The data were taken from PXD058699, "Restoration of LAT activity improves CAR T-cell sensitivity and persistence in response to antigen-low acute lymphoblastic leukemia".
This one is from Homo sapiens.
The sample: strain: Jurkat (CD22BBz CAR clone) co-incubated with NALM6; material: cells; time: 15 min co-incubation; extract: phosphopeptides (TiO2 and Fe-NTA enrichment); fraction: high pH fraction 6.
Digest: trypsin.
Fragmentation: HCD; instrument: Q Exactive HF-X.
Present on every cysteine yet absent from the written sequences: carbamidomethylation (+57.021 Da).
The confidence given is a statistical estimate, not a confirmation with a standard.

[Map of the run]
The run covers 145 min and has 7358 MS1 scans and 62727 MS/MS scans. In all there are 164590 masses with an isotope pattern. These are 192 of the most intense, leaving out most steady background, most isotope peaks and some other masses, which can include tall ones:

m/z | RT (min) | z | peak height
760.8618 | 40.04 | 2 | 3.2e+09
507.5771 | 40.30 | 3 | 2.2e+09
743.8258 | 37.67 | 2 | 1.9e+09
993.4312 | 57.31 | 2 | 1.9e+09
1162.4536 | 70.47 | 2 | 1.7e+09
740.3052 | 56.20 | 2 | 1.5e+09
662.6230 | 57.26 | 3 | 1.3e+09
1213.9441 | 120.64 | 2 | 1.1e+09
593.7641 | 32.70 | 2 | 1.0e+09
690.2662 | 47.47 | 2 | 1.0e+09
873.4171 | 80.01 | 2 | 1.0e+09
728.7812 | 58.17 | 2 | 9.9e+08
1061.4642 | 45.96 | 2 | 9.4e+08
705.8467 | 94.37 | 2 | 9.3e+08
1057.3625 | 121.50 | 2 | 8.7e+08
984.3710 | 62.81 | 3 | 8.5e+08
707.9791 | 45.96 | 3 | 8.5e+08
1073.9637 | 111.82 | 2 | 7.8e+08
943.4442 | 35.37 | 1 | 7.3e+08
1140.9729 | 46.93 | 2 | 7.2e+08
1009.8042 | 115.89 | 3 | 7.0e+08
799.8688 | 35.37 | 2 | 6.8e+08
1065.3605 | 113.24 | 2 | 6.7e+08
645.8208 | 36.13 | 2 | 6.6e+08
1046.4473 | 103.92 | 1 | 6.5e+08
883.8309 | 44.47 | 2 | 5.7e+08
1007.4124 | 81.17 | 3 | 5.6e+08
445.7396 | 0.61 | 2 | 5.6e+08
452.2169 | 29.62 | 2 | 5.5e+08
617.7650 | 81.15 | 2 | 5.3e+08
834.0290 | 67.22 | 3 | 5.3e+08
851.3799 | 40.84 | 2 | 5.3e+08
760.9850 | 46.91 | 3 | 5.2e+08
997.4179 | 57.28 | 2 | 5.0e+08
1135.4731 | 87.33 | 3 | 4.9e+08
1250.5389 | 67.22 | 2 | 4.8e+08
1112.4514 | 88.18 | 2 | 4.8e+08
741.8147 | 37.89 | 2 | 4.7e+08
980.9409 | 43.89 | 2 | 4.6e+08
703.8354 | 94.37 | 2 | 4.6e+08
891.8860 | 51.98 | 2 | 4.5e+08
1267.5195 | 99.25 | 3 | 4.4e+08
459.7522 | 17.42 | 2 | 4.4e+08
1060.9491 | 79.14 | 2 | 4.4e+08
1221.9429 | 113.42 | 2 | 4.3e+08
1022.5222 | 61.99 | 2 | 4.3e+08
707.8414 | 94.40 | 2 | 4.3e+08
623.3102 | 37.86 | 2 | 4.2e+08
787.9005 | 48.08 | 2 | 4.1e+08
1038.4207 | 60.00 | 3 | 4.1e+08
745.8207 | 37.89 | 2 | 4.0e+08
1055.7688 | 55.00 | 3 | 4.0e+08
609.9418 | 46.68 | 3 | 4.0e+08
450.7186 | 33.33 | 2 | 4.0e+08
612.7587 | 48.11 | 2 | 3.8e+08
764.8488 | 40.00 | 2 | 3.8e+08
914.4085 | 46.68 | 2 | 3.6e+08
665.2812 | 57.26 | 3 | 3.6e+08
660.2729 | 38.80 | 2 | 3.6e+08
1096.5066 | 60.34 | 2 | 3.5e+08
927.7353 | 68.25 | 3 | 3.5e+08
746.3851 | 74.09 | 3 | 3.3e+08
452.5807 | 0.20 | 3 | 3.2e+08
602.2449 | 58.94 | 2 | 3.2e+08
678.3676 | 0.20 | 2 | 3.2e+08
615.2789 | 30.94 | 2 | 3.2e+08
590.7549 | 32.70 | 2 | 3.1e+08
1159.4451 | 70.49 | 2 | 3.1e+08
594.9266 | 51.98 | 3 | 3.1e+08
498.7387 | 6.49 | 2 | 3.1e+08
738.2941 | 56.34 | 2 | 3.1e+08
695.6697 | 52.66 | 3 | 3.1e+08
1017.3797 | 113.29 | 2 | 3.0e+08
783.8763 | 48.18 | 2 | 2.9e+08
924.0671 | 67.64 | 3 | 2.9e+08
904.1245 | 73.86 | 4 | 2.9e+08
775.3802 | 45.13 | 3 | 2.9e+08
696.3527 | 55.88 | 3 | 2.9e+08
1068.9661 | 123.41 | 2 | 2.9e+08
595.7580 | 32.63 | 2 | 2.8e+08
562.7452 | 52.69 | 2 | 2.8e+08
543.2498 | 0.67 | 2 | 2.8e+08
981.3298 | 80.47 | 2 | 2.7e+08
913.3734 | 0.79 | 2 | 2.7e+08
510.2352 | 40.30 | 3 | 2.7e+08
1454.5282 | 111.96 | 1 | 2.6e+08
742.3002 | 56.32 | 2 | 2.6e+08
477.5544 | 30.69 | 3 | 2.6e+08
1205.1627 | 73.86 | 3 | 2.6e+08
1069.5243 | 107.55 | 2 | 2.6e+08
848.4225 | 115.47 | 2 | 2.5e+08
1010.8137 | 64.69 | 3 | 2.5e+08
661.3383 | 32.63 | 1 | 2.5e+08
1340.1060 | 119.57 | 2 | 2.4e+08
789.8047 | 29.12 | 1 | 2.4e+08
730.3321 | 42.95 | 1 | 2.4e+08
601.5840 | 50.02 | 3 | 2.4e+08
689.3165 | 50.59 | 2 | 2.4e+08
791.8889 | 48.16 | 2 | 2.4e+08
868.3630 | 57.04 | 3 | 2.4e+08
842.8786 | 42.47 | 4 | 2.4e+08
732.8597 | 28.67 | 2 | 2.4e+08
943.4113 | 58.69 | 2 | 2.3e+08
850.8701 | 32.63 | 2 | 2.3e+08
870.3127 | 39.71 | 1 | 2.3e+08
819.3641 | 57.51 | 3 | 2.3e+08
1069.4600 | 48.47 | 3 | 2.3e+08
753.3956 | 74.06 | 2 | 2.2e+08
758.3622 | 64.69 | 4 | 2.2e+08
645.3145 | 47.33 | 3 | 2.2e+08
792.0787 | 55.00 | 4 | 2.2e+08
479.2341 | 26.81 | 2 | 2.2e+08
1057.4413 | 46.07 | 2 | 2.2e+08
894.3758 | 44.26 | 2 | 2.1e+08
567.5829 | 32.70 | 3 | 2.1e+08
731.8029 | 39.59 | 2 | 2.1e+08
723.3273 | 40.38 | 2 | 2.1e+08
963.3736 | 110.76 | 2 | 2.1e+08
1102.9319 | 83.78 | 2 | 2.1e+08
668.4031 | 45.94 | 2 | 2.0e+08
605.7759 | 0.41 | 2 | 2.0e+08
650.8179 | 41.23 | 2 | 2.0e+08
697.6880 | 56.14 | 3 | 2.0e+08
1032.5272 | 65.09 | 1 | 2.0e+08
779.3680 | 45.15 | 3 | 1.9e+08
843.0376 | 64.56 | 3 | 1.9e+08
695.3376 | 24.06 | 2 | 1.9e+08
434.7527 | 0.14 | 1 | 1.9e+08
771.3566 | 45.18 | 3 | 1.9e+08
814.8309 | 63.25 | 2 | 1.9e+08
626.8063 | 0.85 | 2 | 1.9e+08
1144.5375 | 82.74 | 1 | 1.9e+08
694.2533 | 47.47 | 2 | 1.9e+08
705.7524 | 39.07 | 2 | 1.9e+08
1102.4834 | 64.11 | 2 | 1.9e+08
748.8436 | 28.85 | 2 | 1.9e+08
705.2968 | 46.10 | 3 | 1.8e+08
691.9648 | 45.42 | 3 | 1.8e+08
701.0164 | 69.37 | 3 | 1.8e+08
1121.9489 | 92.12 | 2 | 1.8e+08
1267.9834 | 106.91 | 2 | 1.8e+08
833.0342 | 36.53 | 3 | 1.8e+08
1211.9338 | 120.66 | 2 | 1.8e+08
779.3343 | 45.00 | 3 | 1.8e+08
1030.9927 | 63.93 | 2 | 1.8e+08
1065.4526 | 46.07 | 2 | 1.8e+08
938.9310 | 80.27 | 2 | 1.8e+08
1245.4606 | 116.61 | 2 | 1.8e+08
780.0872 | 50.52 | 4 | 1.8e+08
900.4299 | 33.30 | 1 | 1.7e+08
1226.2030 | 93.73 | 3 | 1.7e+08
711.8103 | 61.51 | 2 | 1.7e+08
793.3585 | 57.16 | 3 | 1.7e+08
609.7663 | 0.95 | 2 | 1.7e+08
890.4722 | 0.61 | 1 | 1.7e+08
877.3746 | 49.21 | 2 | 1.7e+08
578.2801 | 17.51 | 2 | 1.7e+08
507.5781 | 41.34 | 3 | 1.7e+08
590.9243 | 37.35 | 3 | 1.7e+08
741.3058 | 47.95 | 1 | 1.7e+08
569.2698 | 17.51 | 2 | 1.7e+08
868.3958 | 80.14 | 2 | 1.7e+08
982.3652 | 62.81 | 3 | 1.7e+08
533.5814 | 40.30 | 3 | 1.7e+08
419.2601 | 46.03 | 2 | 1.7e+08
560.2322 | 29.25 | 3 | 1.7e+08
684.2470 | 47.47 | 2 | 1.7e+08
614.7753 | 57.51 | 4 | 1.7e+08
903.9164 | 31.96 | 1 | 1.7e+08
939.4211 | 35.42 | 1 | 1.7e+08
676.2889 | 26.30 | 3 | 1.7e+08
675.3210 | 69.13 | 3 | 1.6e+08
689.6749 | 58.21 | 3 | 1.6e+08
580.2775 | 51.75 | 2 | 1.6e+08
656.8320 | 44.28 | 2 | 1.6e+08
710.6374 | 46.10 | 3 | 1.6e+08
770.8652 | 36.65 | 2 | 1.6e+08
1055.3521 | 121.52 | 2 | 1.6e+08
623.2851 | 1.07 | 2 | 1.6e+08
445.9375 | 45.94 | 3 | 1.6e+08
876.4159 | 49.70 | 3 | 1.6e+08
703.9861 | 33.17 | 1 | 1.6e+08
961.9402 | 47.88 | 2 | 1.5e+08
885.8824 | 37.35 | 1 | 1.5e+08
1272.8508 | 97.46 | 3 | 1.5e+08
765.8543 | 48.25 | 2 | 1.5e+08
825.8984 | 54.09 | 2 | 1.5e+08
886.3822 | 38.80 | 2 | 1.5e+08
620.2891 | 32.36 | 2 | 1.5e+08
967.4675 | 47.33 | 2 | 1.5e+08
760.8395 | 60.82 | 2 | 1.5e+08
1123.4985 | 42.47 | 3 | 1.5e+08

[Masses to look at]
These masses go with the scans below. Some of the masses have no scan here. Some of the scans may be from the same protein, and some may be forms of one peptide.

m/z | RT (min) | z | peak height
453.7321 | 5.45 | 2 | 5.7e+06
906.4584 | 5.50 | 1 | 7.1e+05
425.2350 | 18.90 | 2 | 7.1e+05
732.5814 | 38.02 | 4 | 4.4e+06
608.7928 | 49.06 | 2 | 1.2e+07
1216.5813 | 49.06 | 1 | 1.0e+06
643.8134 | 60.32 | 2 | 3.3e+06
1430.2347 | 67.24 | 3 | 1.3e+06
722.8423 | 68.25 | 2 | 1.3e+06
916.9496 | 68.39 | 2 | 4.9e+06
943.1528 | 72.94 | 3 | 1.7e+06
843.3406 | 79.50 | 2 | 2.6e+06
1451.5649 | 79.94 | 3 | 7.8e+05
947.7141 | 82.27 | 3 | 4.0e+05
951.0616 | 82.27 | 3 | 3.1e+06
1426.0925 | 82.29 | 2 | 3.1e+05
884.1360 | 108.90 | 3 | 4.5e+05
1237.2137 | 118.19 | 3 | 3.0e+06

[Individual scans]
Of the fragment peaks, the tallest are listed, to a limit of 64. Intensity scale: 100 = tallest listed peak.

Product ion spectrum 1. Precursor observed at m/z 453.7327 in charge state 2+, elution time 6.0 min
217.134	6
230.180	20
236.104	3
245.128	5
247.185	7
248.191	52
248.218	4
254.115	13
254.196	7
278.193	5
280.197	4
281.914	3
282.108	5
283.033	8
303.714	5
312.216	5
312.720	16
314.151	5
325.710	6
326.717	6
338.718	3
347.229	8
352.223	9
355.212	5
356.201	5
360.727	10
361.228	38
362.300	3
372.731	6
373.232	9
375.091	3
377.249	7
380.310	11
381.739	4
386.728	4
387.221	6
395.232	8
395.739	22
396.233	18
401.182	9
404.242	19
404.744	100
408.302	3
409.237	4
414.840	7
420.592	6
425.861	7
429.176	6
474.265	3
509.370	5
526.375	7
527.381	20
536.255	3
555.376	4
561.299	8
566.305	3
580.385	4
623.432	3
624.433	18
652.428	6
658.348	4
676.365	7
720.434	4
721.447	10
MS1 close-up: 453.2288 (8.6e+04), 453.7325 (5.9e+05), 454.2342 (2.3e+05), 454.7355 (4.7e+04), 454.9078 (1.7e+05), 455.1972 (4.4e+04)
Peaks accounted for:
y_2 248.191
y_3 380.310
y_4 527.381
y_5 624.433
y_5 2+ 312.720
b_2 283.033
y_2-H2O 230.180
y_3-H2O 362.300
y_4-H2O 509.370
y_6-H3PO4 2+ 347.229
b_3-H3PO4 282.108
b_4-H3PO4 429.176
b_5-H3PO4 561.299
b_6-H3PO4 658.348
prec-H3PO4 2+ 404.744
int(PF-CO) 217.134
int(PF) 245.128
int(FK[+4.0251]) 280.197
int(PFK[+4.0251]) 377.249
Suggested sequence: DS[+79.9663]PFK[+4.0251]PK[+4.0251]
Confidence in the match: 99%
Source protein: Retinoblastoma-binding protein 5 (RBBP5, Q15291)

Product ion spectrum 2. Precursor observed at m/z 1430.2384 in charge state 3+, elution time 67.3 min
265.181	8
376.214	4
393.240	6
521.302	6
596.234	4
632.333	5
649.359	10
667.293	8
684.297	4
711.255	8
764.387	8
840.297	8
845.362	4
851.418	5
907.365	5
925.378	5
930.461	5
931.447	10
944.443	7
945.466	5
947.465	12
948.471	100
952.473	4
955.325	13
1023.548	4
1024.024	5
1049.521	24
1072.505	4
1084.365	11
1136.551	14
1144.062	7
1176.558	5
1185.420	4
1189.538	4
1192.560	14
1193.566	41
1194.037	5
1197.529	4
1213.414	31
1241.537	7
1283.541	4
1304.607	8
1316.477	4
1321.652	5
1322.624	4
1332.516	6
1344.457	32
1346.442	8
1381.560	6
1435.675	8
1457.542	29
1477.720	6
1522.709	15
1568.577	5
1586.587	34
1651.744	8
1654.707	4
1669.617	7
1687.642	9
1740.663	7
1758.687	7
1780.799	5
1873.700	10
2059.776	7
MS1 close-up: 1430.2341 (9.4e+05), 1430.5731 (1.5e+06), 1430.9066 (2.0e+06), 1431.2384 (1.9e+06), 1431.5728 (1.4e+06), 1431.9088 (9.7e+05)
Peaks accounted for:
y_2 265.181
y_3 393.240
y_4 521.302
y_5 649.359
y_6 764.387
y_7 851.418
y_8 948.471
y_9 1049.521
y_10 1136.551
y_11 1193.566
y_13 1435.675
y_14 1522.709
y_15 1651.744
y_16 1780.799
b_5 596.234
b_6 711.255
b_7 840.297
b_8 955.325
b_9 1084.365
b_10 1213.414
b_11 1344.457
b_12 1457.542
b_13 1586.587
b_14 1687.642
b_15 1758.687
b_16 1873.700
b_18 2059.776
y_3-NH3 376.214
y_5-NH3 632.333
y_8-H2O 930.461
y_8-NH3 931.447
y_11-NH3 1176.558
y_12-NH3 1304.607
b_13-H2O 1568.577
b_14-H2O 1669.617
b_15-H2O 1740.663
a_10 1185.420
int(PSDQQQ) 684.297
Suggested sequence: DLHDDDEDEEMLETADGESM[+15.9949]NTEESNQGSTPSDQQQNK[+4.0251]
Confidence in the match: 99%
Source protein: Protein phosphatase inhibitor 2 (PPP1R2, P41236) (or a close relative)

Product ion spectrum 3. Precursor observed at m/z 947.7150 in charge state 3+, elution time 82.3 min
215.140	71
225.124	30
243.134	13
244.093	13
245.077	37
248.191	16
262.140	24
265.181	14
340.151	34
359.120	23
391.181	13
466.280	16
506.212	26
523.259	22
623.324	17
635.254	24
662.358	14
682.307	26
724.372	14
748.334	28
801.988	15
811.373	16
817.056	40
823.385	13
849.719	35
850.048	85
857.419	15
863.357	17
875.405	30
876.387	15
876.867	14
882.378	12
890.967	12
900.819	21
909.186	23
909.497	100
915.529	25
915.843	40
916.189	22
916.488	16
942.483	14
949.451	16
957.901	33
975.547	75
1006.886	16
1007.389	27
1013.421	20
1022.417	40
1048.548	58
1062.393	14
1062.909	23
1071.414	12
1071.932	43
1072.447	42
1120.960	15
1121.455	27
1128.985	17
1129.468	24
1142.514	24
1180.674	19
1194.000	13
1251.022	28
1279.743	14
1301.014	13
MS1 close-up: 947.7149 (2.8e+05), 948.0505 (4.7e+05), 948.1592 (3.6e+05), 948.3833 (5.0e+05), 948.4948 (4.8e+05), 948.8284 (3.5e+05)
Peaks accounted for:
y_2 262.140
y_3 391.181
y_4 506.212
y_5 635.254
y_6 748.334
y_7 863.357
y_15 2+ 1006.886
y_16 2+ 1071.414
y_17 2+ 1120.960
b_2 243.134
b_9 1121.455
y_15-H3PO4 2+ 957.901
y_16-H3PO4 2+ 1022.417
y_16-H2O 2+ 1062.393
y_16-NH3 2+ 1062.909
y_17-H3PO4 2+ 1071.932
y_18-H3PO4 2+ 1128.985
y_20-H3PO4 2+ 1251.022
b_2-H2O 225.124
b_3-H2O 340.151
b_6-H2O 682.307
a_2 215.140
int(DEN) 359.120
y_15 2+ M+1 1007.389
Suggested sequence: ELDENVEYEERES[+79.9663]EFDIEDEDK
Confidence in the match: 99%
Source protein: Retinoblastoma-binding protein 5 (RBBP5, Q15291)

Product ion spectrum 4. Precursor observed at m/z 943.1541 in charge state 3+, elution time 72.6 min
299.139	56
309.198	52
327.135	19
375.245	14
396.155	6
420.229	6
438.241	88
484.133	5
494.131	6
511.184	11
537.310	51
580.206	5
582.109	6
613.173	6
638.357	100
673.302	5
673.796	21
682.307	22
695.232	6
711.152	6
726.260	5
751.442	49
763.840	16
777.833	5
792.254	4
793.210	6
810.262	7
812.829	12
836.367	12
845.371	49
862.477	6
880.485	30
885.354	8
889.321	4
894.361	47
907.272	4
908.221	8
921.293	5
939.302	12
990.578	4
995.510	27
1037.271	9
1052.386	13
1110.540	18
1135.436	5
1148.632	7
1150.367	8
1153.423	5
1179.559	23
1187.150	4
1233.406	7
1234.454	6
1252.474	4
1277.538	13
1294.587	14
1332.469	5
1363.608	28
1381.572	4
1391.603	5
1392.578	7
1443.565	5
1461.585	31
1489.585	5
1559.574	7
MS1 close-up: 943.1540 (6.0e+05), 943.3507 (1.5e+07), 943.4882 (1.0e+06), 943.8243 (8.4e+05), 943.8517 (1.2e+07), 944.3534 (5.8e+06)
Peaks accounted for: nothing assigned
Suggested sequence: unknown

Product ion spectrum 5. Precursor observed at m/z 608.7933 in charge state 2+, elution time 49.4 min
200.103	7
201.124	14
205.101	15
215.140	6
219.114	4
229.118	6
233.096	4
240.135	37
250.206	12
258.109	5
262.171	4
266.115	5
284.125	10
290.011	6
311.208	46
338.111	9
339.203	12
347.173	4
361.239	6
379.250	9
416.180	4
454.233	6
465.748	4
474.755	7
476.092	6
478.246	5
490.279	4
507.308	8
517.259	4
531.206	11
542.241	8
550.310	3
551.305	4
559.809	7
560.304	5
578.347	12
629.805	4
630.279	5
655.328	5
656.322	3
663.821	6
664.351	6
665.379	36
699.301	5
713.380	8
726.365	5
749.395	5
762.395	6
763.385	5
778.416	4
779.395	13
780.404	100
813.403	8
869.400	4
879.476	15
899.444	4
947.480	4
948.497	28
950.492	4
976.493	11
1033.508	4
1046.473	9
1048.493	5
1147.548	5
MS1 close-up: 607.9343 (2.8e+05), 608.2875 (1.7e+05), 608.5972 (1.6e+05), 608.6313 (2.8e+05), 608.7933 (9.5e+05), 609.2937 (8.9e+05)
Peaks accounted for:
y_2 250.206
y_3 379.250
y_4 507.308
y_5 578.347
y_6 665.379
y_7 780.404
y_8 879.476
y_9 1046.473
b_3 338.111
y_3-H2O 361.239
y_4-NH3 490.279
y_7-H2O 762.395
y_7-NH3 763.385
y_9-H3PO4 948.497
y_9-H3PO4 2+ 474.755
b_3-H3PO4 240.135
b_4-H3PO4 339.203
b_5-H3PO4 454.233
b_9-H3PO4 869.400
prec-H3PO4 2+ 559.809
int(AQ) 200.103
int(EV-CO) 201.124
int(EV) 229.118
int(QE) 258.109
int(SAQE) 416.180
Suggested sequence: GLS[+79.9663]VDSAQEVK[+4.0251]
Confidence in the match: 99%
Source protein: Transformation/transcription domain-associated protein (TRRAP, Q9Y4A5)

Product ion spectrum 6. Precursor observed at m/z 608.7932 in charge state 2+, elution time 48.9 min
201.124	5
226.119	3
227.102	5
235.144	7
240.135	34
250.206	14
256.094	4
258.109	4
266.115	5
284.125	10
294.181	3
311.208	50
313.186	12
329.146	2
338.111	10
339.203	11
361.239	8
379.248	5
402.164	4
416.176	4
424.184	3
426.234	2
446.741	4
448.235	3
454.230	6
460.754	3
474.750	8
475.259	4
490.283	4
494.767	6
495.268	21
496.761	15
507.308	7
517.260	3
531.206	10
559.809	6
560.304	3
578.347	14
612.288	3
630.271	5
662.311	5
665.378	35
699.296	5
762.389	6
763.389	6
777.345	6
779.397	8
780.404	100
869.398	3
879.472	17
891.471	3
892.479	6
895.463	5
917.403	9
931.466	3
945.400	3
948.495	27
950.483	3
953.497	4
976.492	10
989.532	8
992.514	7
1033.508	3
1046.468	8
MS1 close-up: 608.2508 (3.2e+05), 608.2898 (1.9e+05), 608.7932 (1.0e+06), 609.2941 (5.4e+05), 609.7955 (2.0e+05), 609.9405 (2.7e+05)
The same precursor as scan 5 and at about the same time. Shared peaks include scan 5's y_2, y_3, y_4, y_5, y_6, y_7, y_8 and y_9.
Peaks accounted for:
y_2 250.206
y_3 379.248
y_4 507.308
y_5 578.347
y_6 665.378
y_7 780.404
y_8 879.472
y_9 1046.468
b_3 338.111
y_3-H2O 361.239
y_4-NH3 490.283
y_7-H2O 762.389
y_9-H3PO4 948.495
y_9-H3PO4 2+ 474.750
b_3-H3PO4 240.135
b_4-H3PO4 339.203
b_5-H3PO4 454.230
b_9-H3PO4 869.398
int(QE) 258.109
int(AQE) 329.146
int(DSAQ) 402.164
int(SAQE) 416.176
Suggested sequence: GLS[+79.9663]VDSAQEVK[+4.0251]
Confidence in the match: 99%
Source protein: Transformation/transcription domain-associated protein (TRRAP, Q9Y4A5)

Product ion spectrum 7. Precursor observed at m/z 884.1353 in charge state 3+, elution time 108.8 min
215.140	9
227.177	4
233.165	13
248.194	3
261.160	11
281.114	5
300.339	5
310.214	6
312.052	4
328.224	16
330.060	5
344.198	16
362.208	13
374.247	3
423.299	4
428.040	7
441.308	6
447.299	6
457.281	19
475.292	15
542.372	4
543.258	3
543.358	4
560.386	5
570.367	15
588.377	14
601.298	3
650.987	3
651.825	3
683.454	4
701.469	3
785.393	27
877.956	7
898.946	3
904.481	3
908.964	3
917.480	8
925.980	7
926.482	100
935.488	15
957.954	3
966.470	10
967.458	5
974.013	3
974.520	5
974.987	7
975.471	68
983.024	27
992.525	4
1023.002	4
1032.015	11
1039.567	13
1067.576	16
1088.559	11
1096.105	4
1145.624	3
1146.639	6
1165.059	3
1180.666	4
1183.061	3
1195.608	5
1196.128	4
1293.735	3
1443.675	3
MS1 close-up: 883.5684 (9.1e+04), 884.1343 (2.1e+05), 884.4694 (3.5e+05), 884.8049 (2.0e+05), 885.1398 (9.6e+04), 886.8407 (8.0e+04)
Peaks accounted for:
y_7 785.393
y_19 2+ 975.471
y_20 2+ 1032.015
y_21 2+ 1088.559
b_2 261.160
b_3 362.208
b_4 475.292
b_5 588.377
y_18-H3PO4 2+ 877.956
y_19-H3PO4 2+ 926.482
y_19-H2O 2+ 966.470
y_20-H3PO4 2+ 983.024
y_20-H2O 2+ 1023.002
y_21-H3PO4 2+ 1039.567
y_22-H3PO4 2+ 1096.105
y_23-H3PO4 2+ 1146.639
b_3-H2O 344.198
b_4-H2O 457.281
b_5-H2O 570.367
b_6-H2O 683.454
a_2 233.165
a_4 447.299
a_5 560.386
int(IT) 215.140
int(LL) 227.177
int(ITL-H2O) 310.214
int(ITL) 328.224
int(ITLL) 441.308
Suggested sequence: FITLLLPGGAQTAVR[+6.0201]PGS[+79.9663]PSTSTMR[+6.0201]
Confidence in the match: 85%
Source protein: Transformation/transcription domain-associated protein (TRRAP, Q9Y4A5)

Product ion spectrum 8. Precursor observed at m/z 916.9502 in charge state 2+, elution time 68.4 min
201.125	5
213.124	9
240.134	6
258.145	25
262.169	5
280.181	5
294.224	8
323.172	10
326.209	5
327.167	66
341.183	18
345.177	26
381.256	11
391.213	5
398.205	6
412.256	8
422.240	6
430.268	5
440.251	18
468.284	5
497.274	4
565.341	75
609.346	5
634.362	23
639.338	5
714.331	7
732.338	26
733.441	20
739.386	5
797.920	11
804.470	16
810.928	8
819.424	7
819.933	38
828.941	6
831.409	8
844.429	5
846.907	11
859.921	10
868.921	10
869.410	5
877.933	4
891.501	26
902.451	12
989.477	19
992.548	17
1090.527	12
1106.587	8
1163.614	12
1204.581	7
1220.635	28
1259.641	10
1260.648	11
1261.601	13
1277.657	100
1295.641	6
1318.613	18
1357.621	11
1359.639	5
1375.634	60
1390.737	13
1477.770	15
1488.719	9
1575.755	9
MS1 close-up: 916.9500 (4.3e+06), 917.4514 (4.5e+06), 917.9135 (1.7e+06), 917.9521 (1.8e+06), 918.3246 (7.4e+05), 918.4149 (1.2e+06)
Peaks accounted for:
y_2 294.224
y_3 381.256
y_4 468.284
y_5 565.341
y_6 732.338
y_7 831.409
y_8 902.451
y_9 989.477
y_10 1090.527
y_12 1261.601
y_13 1318.613
y_14 1375.634
y_15 1488.719
y_16 1575.755
b_3 258.145
b_4 345.177
y_6-H3PO4 634.362
y_6-H2O 714.331
y_8-H3PO4 804.470
y_9-H3PO4 891.501
y_10-H3PO4 992.548
y_11-H3PO4 1106.587
y_12-H3PO4 1163.614
y_13-H3PO4 1220.635
y_14-H3PO4 1277.657
y_14-H2O 1357.621
y_14-H3PO4 2+ 639.338
y_15-H3PO4 1390.737
y_16-H3PO4 1477.770
y_16-H3PO4 2+ 739.386
b_3-H2O 240.134
b_4-H2O 327.167
b_5-H2O 440.251
b_6-H2O 497.274
int(SI) 201.125
Suggested sequence: SAVSIGGGNTSAVS[+79.9663]PSSIR[+6.0201]
Confidence in the match: 99%
Source protein: Zinc finger MYM-type protein 6 (ZMYM6, O95789)

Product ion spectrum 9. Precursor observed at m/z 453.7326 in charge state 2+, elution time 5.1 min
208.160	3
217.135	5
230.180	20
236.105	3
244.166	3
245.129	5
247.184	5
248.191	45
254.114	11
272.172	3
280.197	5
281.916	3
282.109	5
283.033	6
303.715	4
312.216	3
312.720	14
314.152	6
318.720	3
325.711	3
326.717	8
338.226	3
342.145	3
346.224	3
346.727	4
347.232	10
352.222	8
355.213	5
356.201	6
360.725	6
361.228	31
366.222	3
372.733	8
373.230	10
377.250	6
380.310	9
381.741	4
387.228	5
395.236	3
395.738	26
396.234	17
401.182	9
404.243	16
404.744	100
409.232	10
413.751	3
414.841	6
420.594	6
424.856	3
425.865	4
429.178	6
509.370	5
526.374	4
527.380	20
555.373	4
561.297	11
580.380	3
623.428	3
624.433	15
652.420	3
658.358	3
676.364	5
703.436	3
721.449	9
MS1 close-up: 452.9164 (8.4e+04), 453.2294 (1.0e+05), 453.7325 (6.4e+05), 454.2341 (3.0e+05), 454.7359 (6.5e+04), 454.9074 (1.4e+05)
Same precursor as scan 1. Shared peaks include scan 1's b_2, y_2, y_3, y_4, y_5 and y_5 2+.
Peaks accounted for:
y_2 248.191
y_3 380.310
y_4 527.380
y_5 624.433
y_5 2+ 312.720
b_2 283.033
y_2-H2O 230.180
y_4-H2O 509.370
y_6-H3PO4 2+ 347.232
b_3-H3PO4 282.109
b_4-H3PO4 429.178
b_5-H3PO4 561.297
prec-H3PO4 2+ 404.744
int(PF-CO) 217.135
int(PF) 245.129
int(FK[+4.0251]) 280.197
int(PFK[+4.0251]) 377.250
Suggested sequence: DS[+79.9663]PFK[+4.0251]PK[+4.0251]
Confidence in the match: 99%
Source protein: Retinoblastoma-binding protein 5 (RBBP5, Q15291)

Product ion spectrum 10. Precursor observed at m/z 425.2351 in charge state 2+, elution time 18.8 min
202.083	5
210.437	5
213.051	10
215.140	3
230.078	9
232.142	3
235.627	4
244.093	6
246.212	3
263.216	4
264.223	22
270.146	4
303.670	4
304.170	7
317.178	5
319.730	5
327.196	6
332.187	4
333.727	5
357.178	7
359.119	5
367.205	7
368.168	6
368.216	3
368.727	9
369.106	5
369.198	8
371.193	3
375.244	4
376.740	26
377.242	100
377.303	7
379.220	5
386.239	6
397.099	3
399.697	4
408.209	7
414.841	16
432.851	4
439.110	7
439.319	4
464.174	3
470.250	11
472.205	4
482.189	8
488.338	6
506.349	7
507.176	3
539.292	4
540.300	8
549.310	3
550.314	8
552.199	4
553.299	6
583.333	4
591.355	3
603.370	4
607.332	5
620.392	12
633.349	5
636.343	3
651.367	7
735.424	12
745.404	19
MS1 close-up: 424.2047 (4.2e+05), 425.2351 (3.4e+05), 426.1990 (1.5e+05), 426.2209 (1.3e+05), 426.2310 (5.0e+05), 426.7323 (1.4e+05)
Peaks accounted for:
y_2 264.223
y_3 377.303
y_4 506.349
y_5 620.392
y_6 735.424
y_6 2+ 368.216
b_2 230.078
y_2-H2O 246.212
y_4-H2O 488.338
y_5-NH3 603.370
b_2-NH3 213.051
a_2 202.083
Suggested sequence: NDNELLK[+4.0251]
Confidence in the match: 99%
Source protein: CTD small phosphatase-like protein 2 (CTDSPL2, Q05D32)

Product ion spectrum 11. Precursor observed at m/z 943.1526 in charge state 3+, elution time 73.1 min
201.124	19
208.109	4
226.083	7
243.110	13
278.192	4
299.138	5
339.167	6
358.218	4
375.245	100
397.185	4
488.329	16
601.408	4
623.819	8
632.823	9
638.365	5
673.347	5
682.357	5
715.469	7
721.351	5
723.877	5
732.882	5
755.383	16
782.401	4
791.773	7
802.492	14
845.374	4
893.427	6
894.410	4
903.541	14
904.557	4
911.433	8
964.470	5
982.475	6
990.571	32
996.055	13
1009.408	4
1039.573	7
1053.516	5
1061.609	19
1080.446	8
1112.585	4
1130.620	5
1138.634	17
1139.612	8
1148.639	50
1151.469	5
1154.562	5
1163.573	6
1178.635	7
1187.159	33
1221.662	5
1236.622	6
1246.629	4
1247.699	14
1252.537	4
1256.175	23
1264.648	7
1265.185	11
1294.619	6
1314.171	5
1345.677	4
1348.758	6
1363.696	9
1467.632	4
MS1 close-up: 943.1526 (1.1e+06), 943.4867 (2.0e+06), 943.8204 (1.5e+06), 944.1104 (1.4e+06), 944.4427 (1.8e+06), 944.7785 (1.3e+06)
Peaks accounted for:
y_2 278.192
y_3 375.245
y_4 488.329
y_5 601.408
y_6 715.469
y_7 802.492
y_8 903.541
y_9 990.571
y_10 1061.609
y_11 1148.639
y_12 1247.699
y_13 1348.758
y_20 2+ 996.055
y_21 2+ 1039.573
y_23 2+ 1138.634
y_24 2+ 1187.159
y_26 2+ 1314.171
y_27 2+ 1363.696
b_2 201.124
y_3-NH3 358.218
y_11-H2O 1130.620
y_24-NH3 2+ 1178.635
y_25-H3PO4 2+ 1221.662
y_26-H3PO4 2+ 1265.185
Suggested sequence: TVSS[+79.9663]PPTSPR[+6.0201]PGSAATVSASTSNIIPPR[+6.0201]
Confidence in the match: 95%
Competing matches: TVS[+79.9663]SPPTSPR[+6.0201]PGSAATVSASTSNIIPPR[+6.0201] (confidence 5%)
Source protein: Signal recognition particle subunit SRP72 (SRP72, O76094)

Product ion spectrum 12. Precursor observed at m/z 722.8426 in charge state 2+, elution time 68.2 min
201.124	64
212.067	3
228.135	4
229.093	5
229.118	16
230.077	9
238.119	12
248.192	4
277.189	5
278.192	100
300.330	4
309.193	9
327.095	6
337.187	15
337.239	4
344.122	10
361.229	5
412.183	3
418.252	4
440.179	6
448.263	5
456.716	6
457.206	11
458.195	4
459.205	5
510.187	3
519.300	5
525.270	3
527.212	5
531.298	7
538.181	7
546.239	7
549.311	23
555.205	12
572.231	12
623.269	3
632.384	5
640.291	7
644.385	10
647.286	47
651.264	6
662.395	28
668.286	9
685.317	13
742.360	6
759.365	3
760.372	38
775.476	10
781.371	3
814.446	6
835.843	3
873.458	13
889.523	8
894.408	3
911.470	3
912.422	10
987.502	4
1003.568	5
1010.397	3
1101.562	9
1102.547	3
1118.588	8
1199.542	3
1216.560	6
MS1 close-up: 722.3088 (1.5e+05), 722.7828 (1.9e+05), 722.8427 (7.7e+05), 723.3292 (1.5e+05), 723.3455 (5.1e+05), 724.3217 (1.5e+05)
Peaks accounted for:
y_2 278.192
y_3 459.205
y_4 546.239
y_5 647.286
y_6 760.372
y_7 873.458
y_8 987.502
y_10 1216.560
b_2 229.118
b_5 572.231
b_6 685.317
y_3-H3PO4 361.229
y_4-H3PO4 448.263
y_5-H3PO4 549.311
y_6-H3PO4 662.395
y_6-H2O 742.360
y_7-H3PO4 775.476
y_8-H3PO4 889.523
y_9-H3PO4 1003.568
y_10-H3PO4 1118.588
y_10-NH3 1199.542
b_4-H2O 440.179
b_5-NH3 555.205
b_6-NH3 668.286
b_7-NH3 781.371
a_2 201.124
int(NL) 228.135
int(NN) 229.093
int(DN) 230.077
int(DNN) 344.122
int(IDNN) 457.206
Suggested sequence: DIDNNLITST[+79.9663]PR[+6.0201]
Confidence in the match: 99%
Source protein: CTD small phosphatase-like protein 2 (CTDSPL2, Q05D32)

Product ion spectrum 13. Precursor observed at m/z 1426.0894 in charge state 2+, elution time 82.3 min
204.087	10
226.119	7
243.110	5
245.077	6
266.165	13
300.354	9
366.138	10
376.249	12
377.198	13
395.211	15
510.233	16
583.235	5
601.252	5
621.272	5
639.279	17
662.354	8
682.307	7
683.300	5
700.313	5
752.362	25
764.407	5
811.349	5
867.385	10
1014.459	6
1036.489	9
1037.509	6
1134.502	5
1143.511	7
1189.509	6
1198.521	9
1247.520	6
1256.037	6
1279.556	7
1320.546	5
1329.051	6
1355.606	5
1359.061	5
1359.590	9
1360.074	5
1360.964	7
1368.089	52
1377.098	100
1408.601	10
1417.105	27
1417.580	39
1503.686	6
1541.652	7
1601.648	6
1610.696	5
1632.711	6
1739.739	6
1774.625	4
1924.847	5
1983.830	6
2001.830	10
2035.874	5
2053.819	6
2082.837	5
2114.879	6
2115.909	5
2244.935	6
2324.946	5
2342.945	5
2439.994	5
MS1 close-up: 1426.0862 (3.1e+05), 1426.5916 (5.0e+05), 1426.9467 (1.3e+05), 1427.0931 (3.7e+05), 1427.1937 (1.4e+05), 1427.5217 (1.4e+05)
Peaks accounted for:
y_2 266.165
y_3 395.211
y_4 510.233
y_5 639.279
y_6 752.362
y_7 867.385
y_8 1014.459
y_9 1143.511
y_12 1601.648
y_19 2+ 1247.520
b_5 601.252
b_6 700.313
b_12 1541.652
y_3-H2O 377.198
y_5-H2O 621.272
y_12-H3PO4 1503.686
y_13-H3PO4 1632.711
y_15-H3PO4 1924.847
y_19-H3PO4 2+ 1198.521
y_20-H3PO4 2+ 1256.037
b_5-H2O 583.235
b_6-H2O 682.307
b_6-NH3 683.300
b_7-H2O 811.349
b_13-H3PO4 1610.696
b_14-H3PO4 1739.739
b_16-H3PO4 2001.830
b_17-H3PO4 2114.879
b_18-NH3 2324.946
prec-H3PO4 2+ 1377.098
prec-H2O 2+ 1417.105
prec-NH3 2+ 1417.580
int(DE) 245.077
Suggested sequence: ELDENVEYEER[+6.0201]ES[+79.9663]EFDIEDEDK[+4.0251]
Confidence in the match: 99%
Source protein: Retinoblastoma-binding protein 5 (RBBP5, Q15291)

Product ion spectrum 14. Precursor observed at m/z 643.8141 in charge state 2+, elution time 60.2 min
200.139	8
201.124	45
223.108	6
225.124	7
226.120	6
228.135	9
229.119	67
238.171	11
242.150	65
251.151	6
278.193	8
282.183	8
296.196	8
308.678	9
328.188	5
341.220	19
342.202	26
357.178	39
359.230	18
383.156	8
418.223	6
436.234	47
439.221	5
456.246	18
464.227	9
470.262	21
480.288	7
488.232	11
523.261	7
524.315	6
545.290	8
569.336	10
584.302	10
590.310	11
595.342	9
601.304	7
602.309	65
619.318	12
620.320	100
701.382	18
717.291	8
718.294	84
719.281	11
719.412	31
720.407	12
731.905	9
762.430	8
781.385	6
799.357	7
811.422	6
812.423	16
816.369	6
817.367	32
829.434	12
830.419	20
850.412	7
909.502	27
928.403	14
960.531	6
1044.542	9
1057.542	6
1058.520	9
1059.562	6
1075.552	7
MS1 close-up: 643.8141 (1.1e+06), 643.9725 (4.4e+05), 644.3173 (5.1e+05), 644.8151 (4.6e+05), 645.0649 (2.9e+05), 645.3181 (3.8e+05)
Peaks accounted for:
y_2 238.171
y_6 718.294
y_7 817.367
y_9 1058.520
b_2 229.119
b_3 342.202
b_4 470.262
b_5 569.336
y_4-H3PO4 436.234
y_5-H3PO4 523.261
y_6-H3PO4 620.320
y_7-H2O 799.357
y_8-NH3 928.403
y_9-H3PO4 960.531
y_10-H3PO4 1075.552
a_2 201.124
int(QV-CO) 200.139
int(QV) 228.135
int(LQ) 242.150
int(LQV) 341.220
int(DLQ) 357.178
int(DLQV) 456.246
Suggested sequence: IDLQVPSS[+79.9663]ESK[+4.0251]
Confidence in the match: 50%
Competing matches: IDLQVPS[+79.9663]SESK[+4.0251] (confidence 25%); IDLQVPSSES[+79.9663]K[+4.0251] (confidence 20%)
Source protein: RNA polymerase-associated protein RTF1 homolog (RTF1, Q92541)

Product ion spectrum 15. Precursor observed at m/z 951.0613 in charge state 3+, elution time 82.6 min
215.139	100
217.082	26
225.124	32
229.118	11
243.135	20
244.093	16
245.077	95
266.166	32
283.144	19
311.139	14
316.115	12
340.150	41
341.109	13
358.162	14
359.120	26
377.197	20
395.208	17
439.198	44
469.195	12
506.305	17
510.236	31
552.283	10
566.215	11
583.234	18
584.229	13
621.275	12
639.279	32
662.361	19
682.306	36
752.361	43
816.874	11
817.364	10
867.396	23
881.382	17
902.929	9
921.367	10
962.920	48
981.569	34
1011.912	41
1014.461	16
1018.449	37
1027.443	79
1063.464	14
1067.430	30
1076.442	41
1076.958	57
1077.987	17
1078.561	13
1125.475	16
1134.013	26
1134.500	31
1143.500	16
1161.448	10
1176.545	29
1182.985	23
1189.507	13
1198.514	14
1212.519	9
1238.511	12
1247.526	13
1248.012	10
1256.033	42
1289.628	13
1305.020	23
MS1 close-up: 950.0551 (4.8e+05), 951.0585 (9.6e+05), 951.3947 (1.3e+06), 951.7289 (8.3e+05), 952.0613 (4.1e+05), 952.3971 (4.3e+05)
Same neutral mass as scan 13, at another charge and at about the same time. Recurring here: that scan's y_2, y_3, y_4, y_5, y_6, y_7, y_8 and y_9.
Peaks accounted for:
y_2 266.166
y_3 395.208
y_4 510.236
y_5 639.279
y_6 752.361
y_7 867.396
y_8 1014.461
y_9 1143.500
y_15 2+ 1011.912
y_16 2+ 1076.442
y_18 2+ 1182.985
y_20 2+ 1305.020
b_2 243.135
b_3 358.162
y_3-H2O 377.197
y_5-H2O 2+ 311.139
y_10-H3PO4 1212.519
y_13-H3PO4 2+ 816.874
y_14-H2O 2+ 921.367
y_15-H3PO4 2+ 962.920
y_16-H3PO4 2+ 1027.443
y_16-H2O 2+ 1067.430
y_19-H3PO4 2+ 1198.514
y_19-H2O 2+ 1238.511
y_20-H3PO4 2+ 1256.033
b_2-H2O 225.124
b_3-H2O 340.150
b_4-H2O 469.195
b_5-H2O 583.234
b_6-H2O 682.306
a_2 215.139
int(DE-CO) 217.082
int(LD) 229.118
int(EN) 244.093
int(DE) 245.077
int(DEN-H2O) 341.109
int(DEN) 359.120
Suggested sequence: ELDENVEYEER[+6.0201]ES[+79.9663]EFDIEDEDK[+4.0251]
Confidence in the match: 99%
Source protein: Retinoblastoma-binding protein 5 (RBBP5, Q15291)

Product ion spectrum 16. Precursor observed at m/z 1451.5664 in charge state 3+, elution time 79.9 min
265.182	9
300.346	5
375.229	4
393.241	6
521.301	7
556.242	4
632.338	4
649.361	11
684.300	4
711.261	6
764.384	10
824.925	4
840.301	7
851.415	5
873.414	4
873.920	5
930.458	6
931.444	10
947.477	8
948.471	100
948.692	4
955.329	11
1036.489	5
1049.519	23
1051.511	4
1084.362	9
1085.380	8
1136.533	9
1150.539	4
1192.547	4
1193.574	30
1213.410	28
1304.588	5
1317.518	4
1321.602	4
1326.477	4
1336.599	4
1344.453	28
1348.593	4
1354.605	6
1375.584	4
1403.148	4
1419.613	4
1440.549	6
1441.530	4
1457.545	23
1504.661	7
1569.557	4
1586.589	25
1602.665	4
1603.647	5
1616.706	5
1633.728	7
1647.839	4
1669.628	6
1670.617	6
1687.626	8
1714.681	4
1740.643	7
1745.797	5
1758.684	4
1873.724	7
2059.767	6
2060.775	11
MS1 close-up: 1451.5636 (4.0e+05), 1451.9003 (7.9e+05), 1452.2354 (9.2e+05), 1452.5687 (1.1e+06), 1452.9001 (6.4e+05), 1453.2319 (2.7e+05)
Relative to scan 2, this peptide measures about 63.98 Da heavier. The peaks in common include scan 2's y_3, y_4, y_5, y_6, y_7, y_8, y_9 and y_11.
Peaks accounted for:
y_2 265.182
y_3 393.241
y_4 521.301
y_5 649.361
y_6 764.384
y_7 851.415
y_8 948.471
y_9 1049.519
y_11 1193.574
y_14 1602.665
b_6 711.261
b_7 840.301
b_8 955.329
b_9 1084.362
b_10 1213.410
b_11 1344.453
b_12 1457.545
b_13 1586.589
b_14 1687.626
b_15 1758.684
b_16 1873.724
b_18 2059.767
y_3-H2O 375.229
y_5-NH3 632.338
y_8-H2O 930.458
y_8-NH3 931.444
y_12-NH3 1304.588
y_15-H3PO4 1633.728
y_15-NH3 1714.681
b_14-H2O 1669.628
b_15-H2O 1740.643
int(PSDQQQ) 684.300
b_14-H2O M+1 1670.617
b_18 M+1 2060.775
Suggested sequence: DLHDDDEDEEMLETADGESMNTEES[+79.9663]NQGSTPSDQQQNK[+4.0251]
Confidence in the match: 85%
Competing matches: DLHDDDEDEEMLETADGES[+79.9663]MNTEESNQGSTPSDQQQNK[+4.0251] (confidence 10%); DLHDDDEDEEMLETADGESMNT[+79.9663]EESNQGSTPSDQQQNK[+4.0251] (confidence 5%)
Source protein: Protein phosphatase inhibitor 2 (PPP1R2, P41236) (or a close relative)

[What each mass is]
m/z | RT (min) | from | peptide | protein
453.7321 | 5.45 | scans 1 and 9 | DS[+79.9663]PFK[+4.0251]PK[+4.0251] | RBBP5
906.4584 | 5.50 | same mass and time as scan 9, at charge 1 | DS[+79.9663]PFK[+4.0251]PK[+4.0251] | RBBP5
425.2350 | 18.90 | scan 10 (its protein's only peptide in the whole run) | NDNELLK[+4.0251] | CTDSPL2 (rests on one peptide)
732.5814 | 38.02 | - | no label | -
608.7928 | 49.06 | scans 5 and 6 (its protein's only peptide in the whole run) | GLS[+79.9663]VDSAQEVK[+4.0251] | TRRAP (rests on one peptide)
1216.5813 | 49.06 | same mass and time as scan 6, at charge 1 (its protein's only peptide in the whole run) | GLS[+79.9663]VDSAQEVK[+4.0251] | TRRAP (rests on one peptide)
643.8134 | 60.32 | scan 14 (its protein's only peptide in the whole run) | IDLQVPSS[+79.9663]ESK[+4.0251] (site uncertain) | RTF1 (rests on one peptide)
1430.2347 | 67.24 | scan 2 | DLHDDDEDEEMLETADGESM[+15.9949]NTEESNQGSTPSDQQQNK[+4.0251] | PPP1R2 (or a close relative)
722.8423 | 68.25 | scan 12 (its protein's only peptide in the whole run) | DIDNNLITST[+79.9663]PR[+6.0201] | CTDSPL2 (rests on one peptide)
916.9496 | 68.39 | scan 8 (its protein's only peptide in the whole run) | SAVSIGGGNTSAVS[+79.9663]PSSIR[+6.0201] | ZMYM6 (rests on one peptide)
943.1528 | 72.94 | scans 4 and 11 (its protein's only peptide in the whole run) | TVSS[+79.9663]PPTSPR[+6.0201]PGSAATVSASTSNIIPPR[+6.0201] (site uncertain) | SRP72 (rests on one peptide)
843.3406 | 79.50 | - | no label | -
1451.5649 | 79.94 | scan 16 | DLHDDDEDEEMLETADGESMNTEES[+79.9663]NQGSTPSDQQQNK[+4.0251] (site uncertain) | PPP1R2 (or a close relative)
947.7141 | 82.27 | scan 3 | ELDENVEYEERES[+79.9663]EFDIEDEDK | RBBP5
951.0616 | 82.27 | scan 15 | ELDENVEYEER[+6.0201]ES[+79.9663]EFDIEDEDK[+4.0251] | RBBP5
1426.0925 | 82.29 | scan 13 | ELDENVEYEER[+6.0201]ES[+79.9663]EFDIEDEDK[+4.0251] | RBBP5
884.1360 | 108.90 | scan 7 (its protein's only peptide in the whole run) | FITLLLPGGAQTAVR[+6.0201]PGS[+79.9663]PSTSTMR[+6.0201] | TRRAP (rests on one peptide)
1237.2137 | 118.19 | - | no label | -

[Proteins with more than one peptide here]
- Scans 1, 3, 9, 13 and 15: 2 peptides of Retinoblastoma-binding protein 5 (RBBP5, Q15291). These scans cover residues 338-359 and 496-502 of its 538 residues.
- Scans 5, 6 and 7: 2 peptides of Transformation/transcription domain-associated protein (TRRAP, Q9Y4A5). These scans cover residues 1611-1635 and 2049-2059 of its 3859 residues.
- Scans 10 and 12: 2 peptides of CTD small phosphatase-like protein 2 (CTDSPL2, Q05D32). These scans cover residues 77-88 and 428-434 of its 466 residues.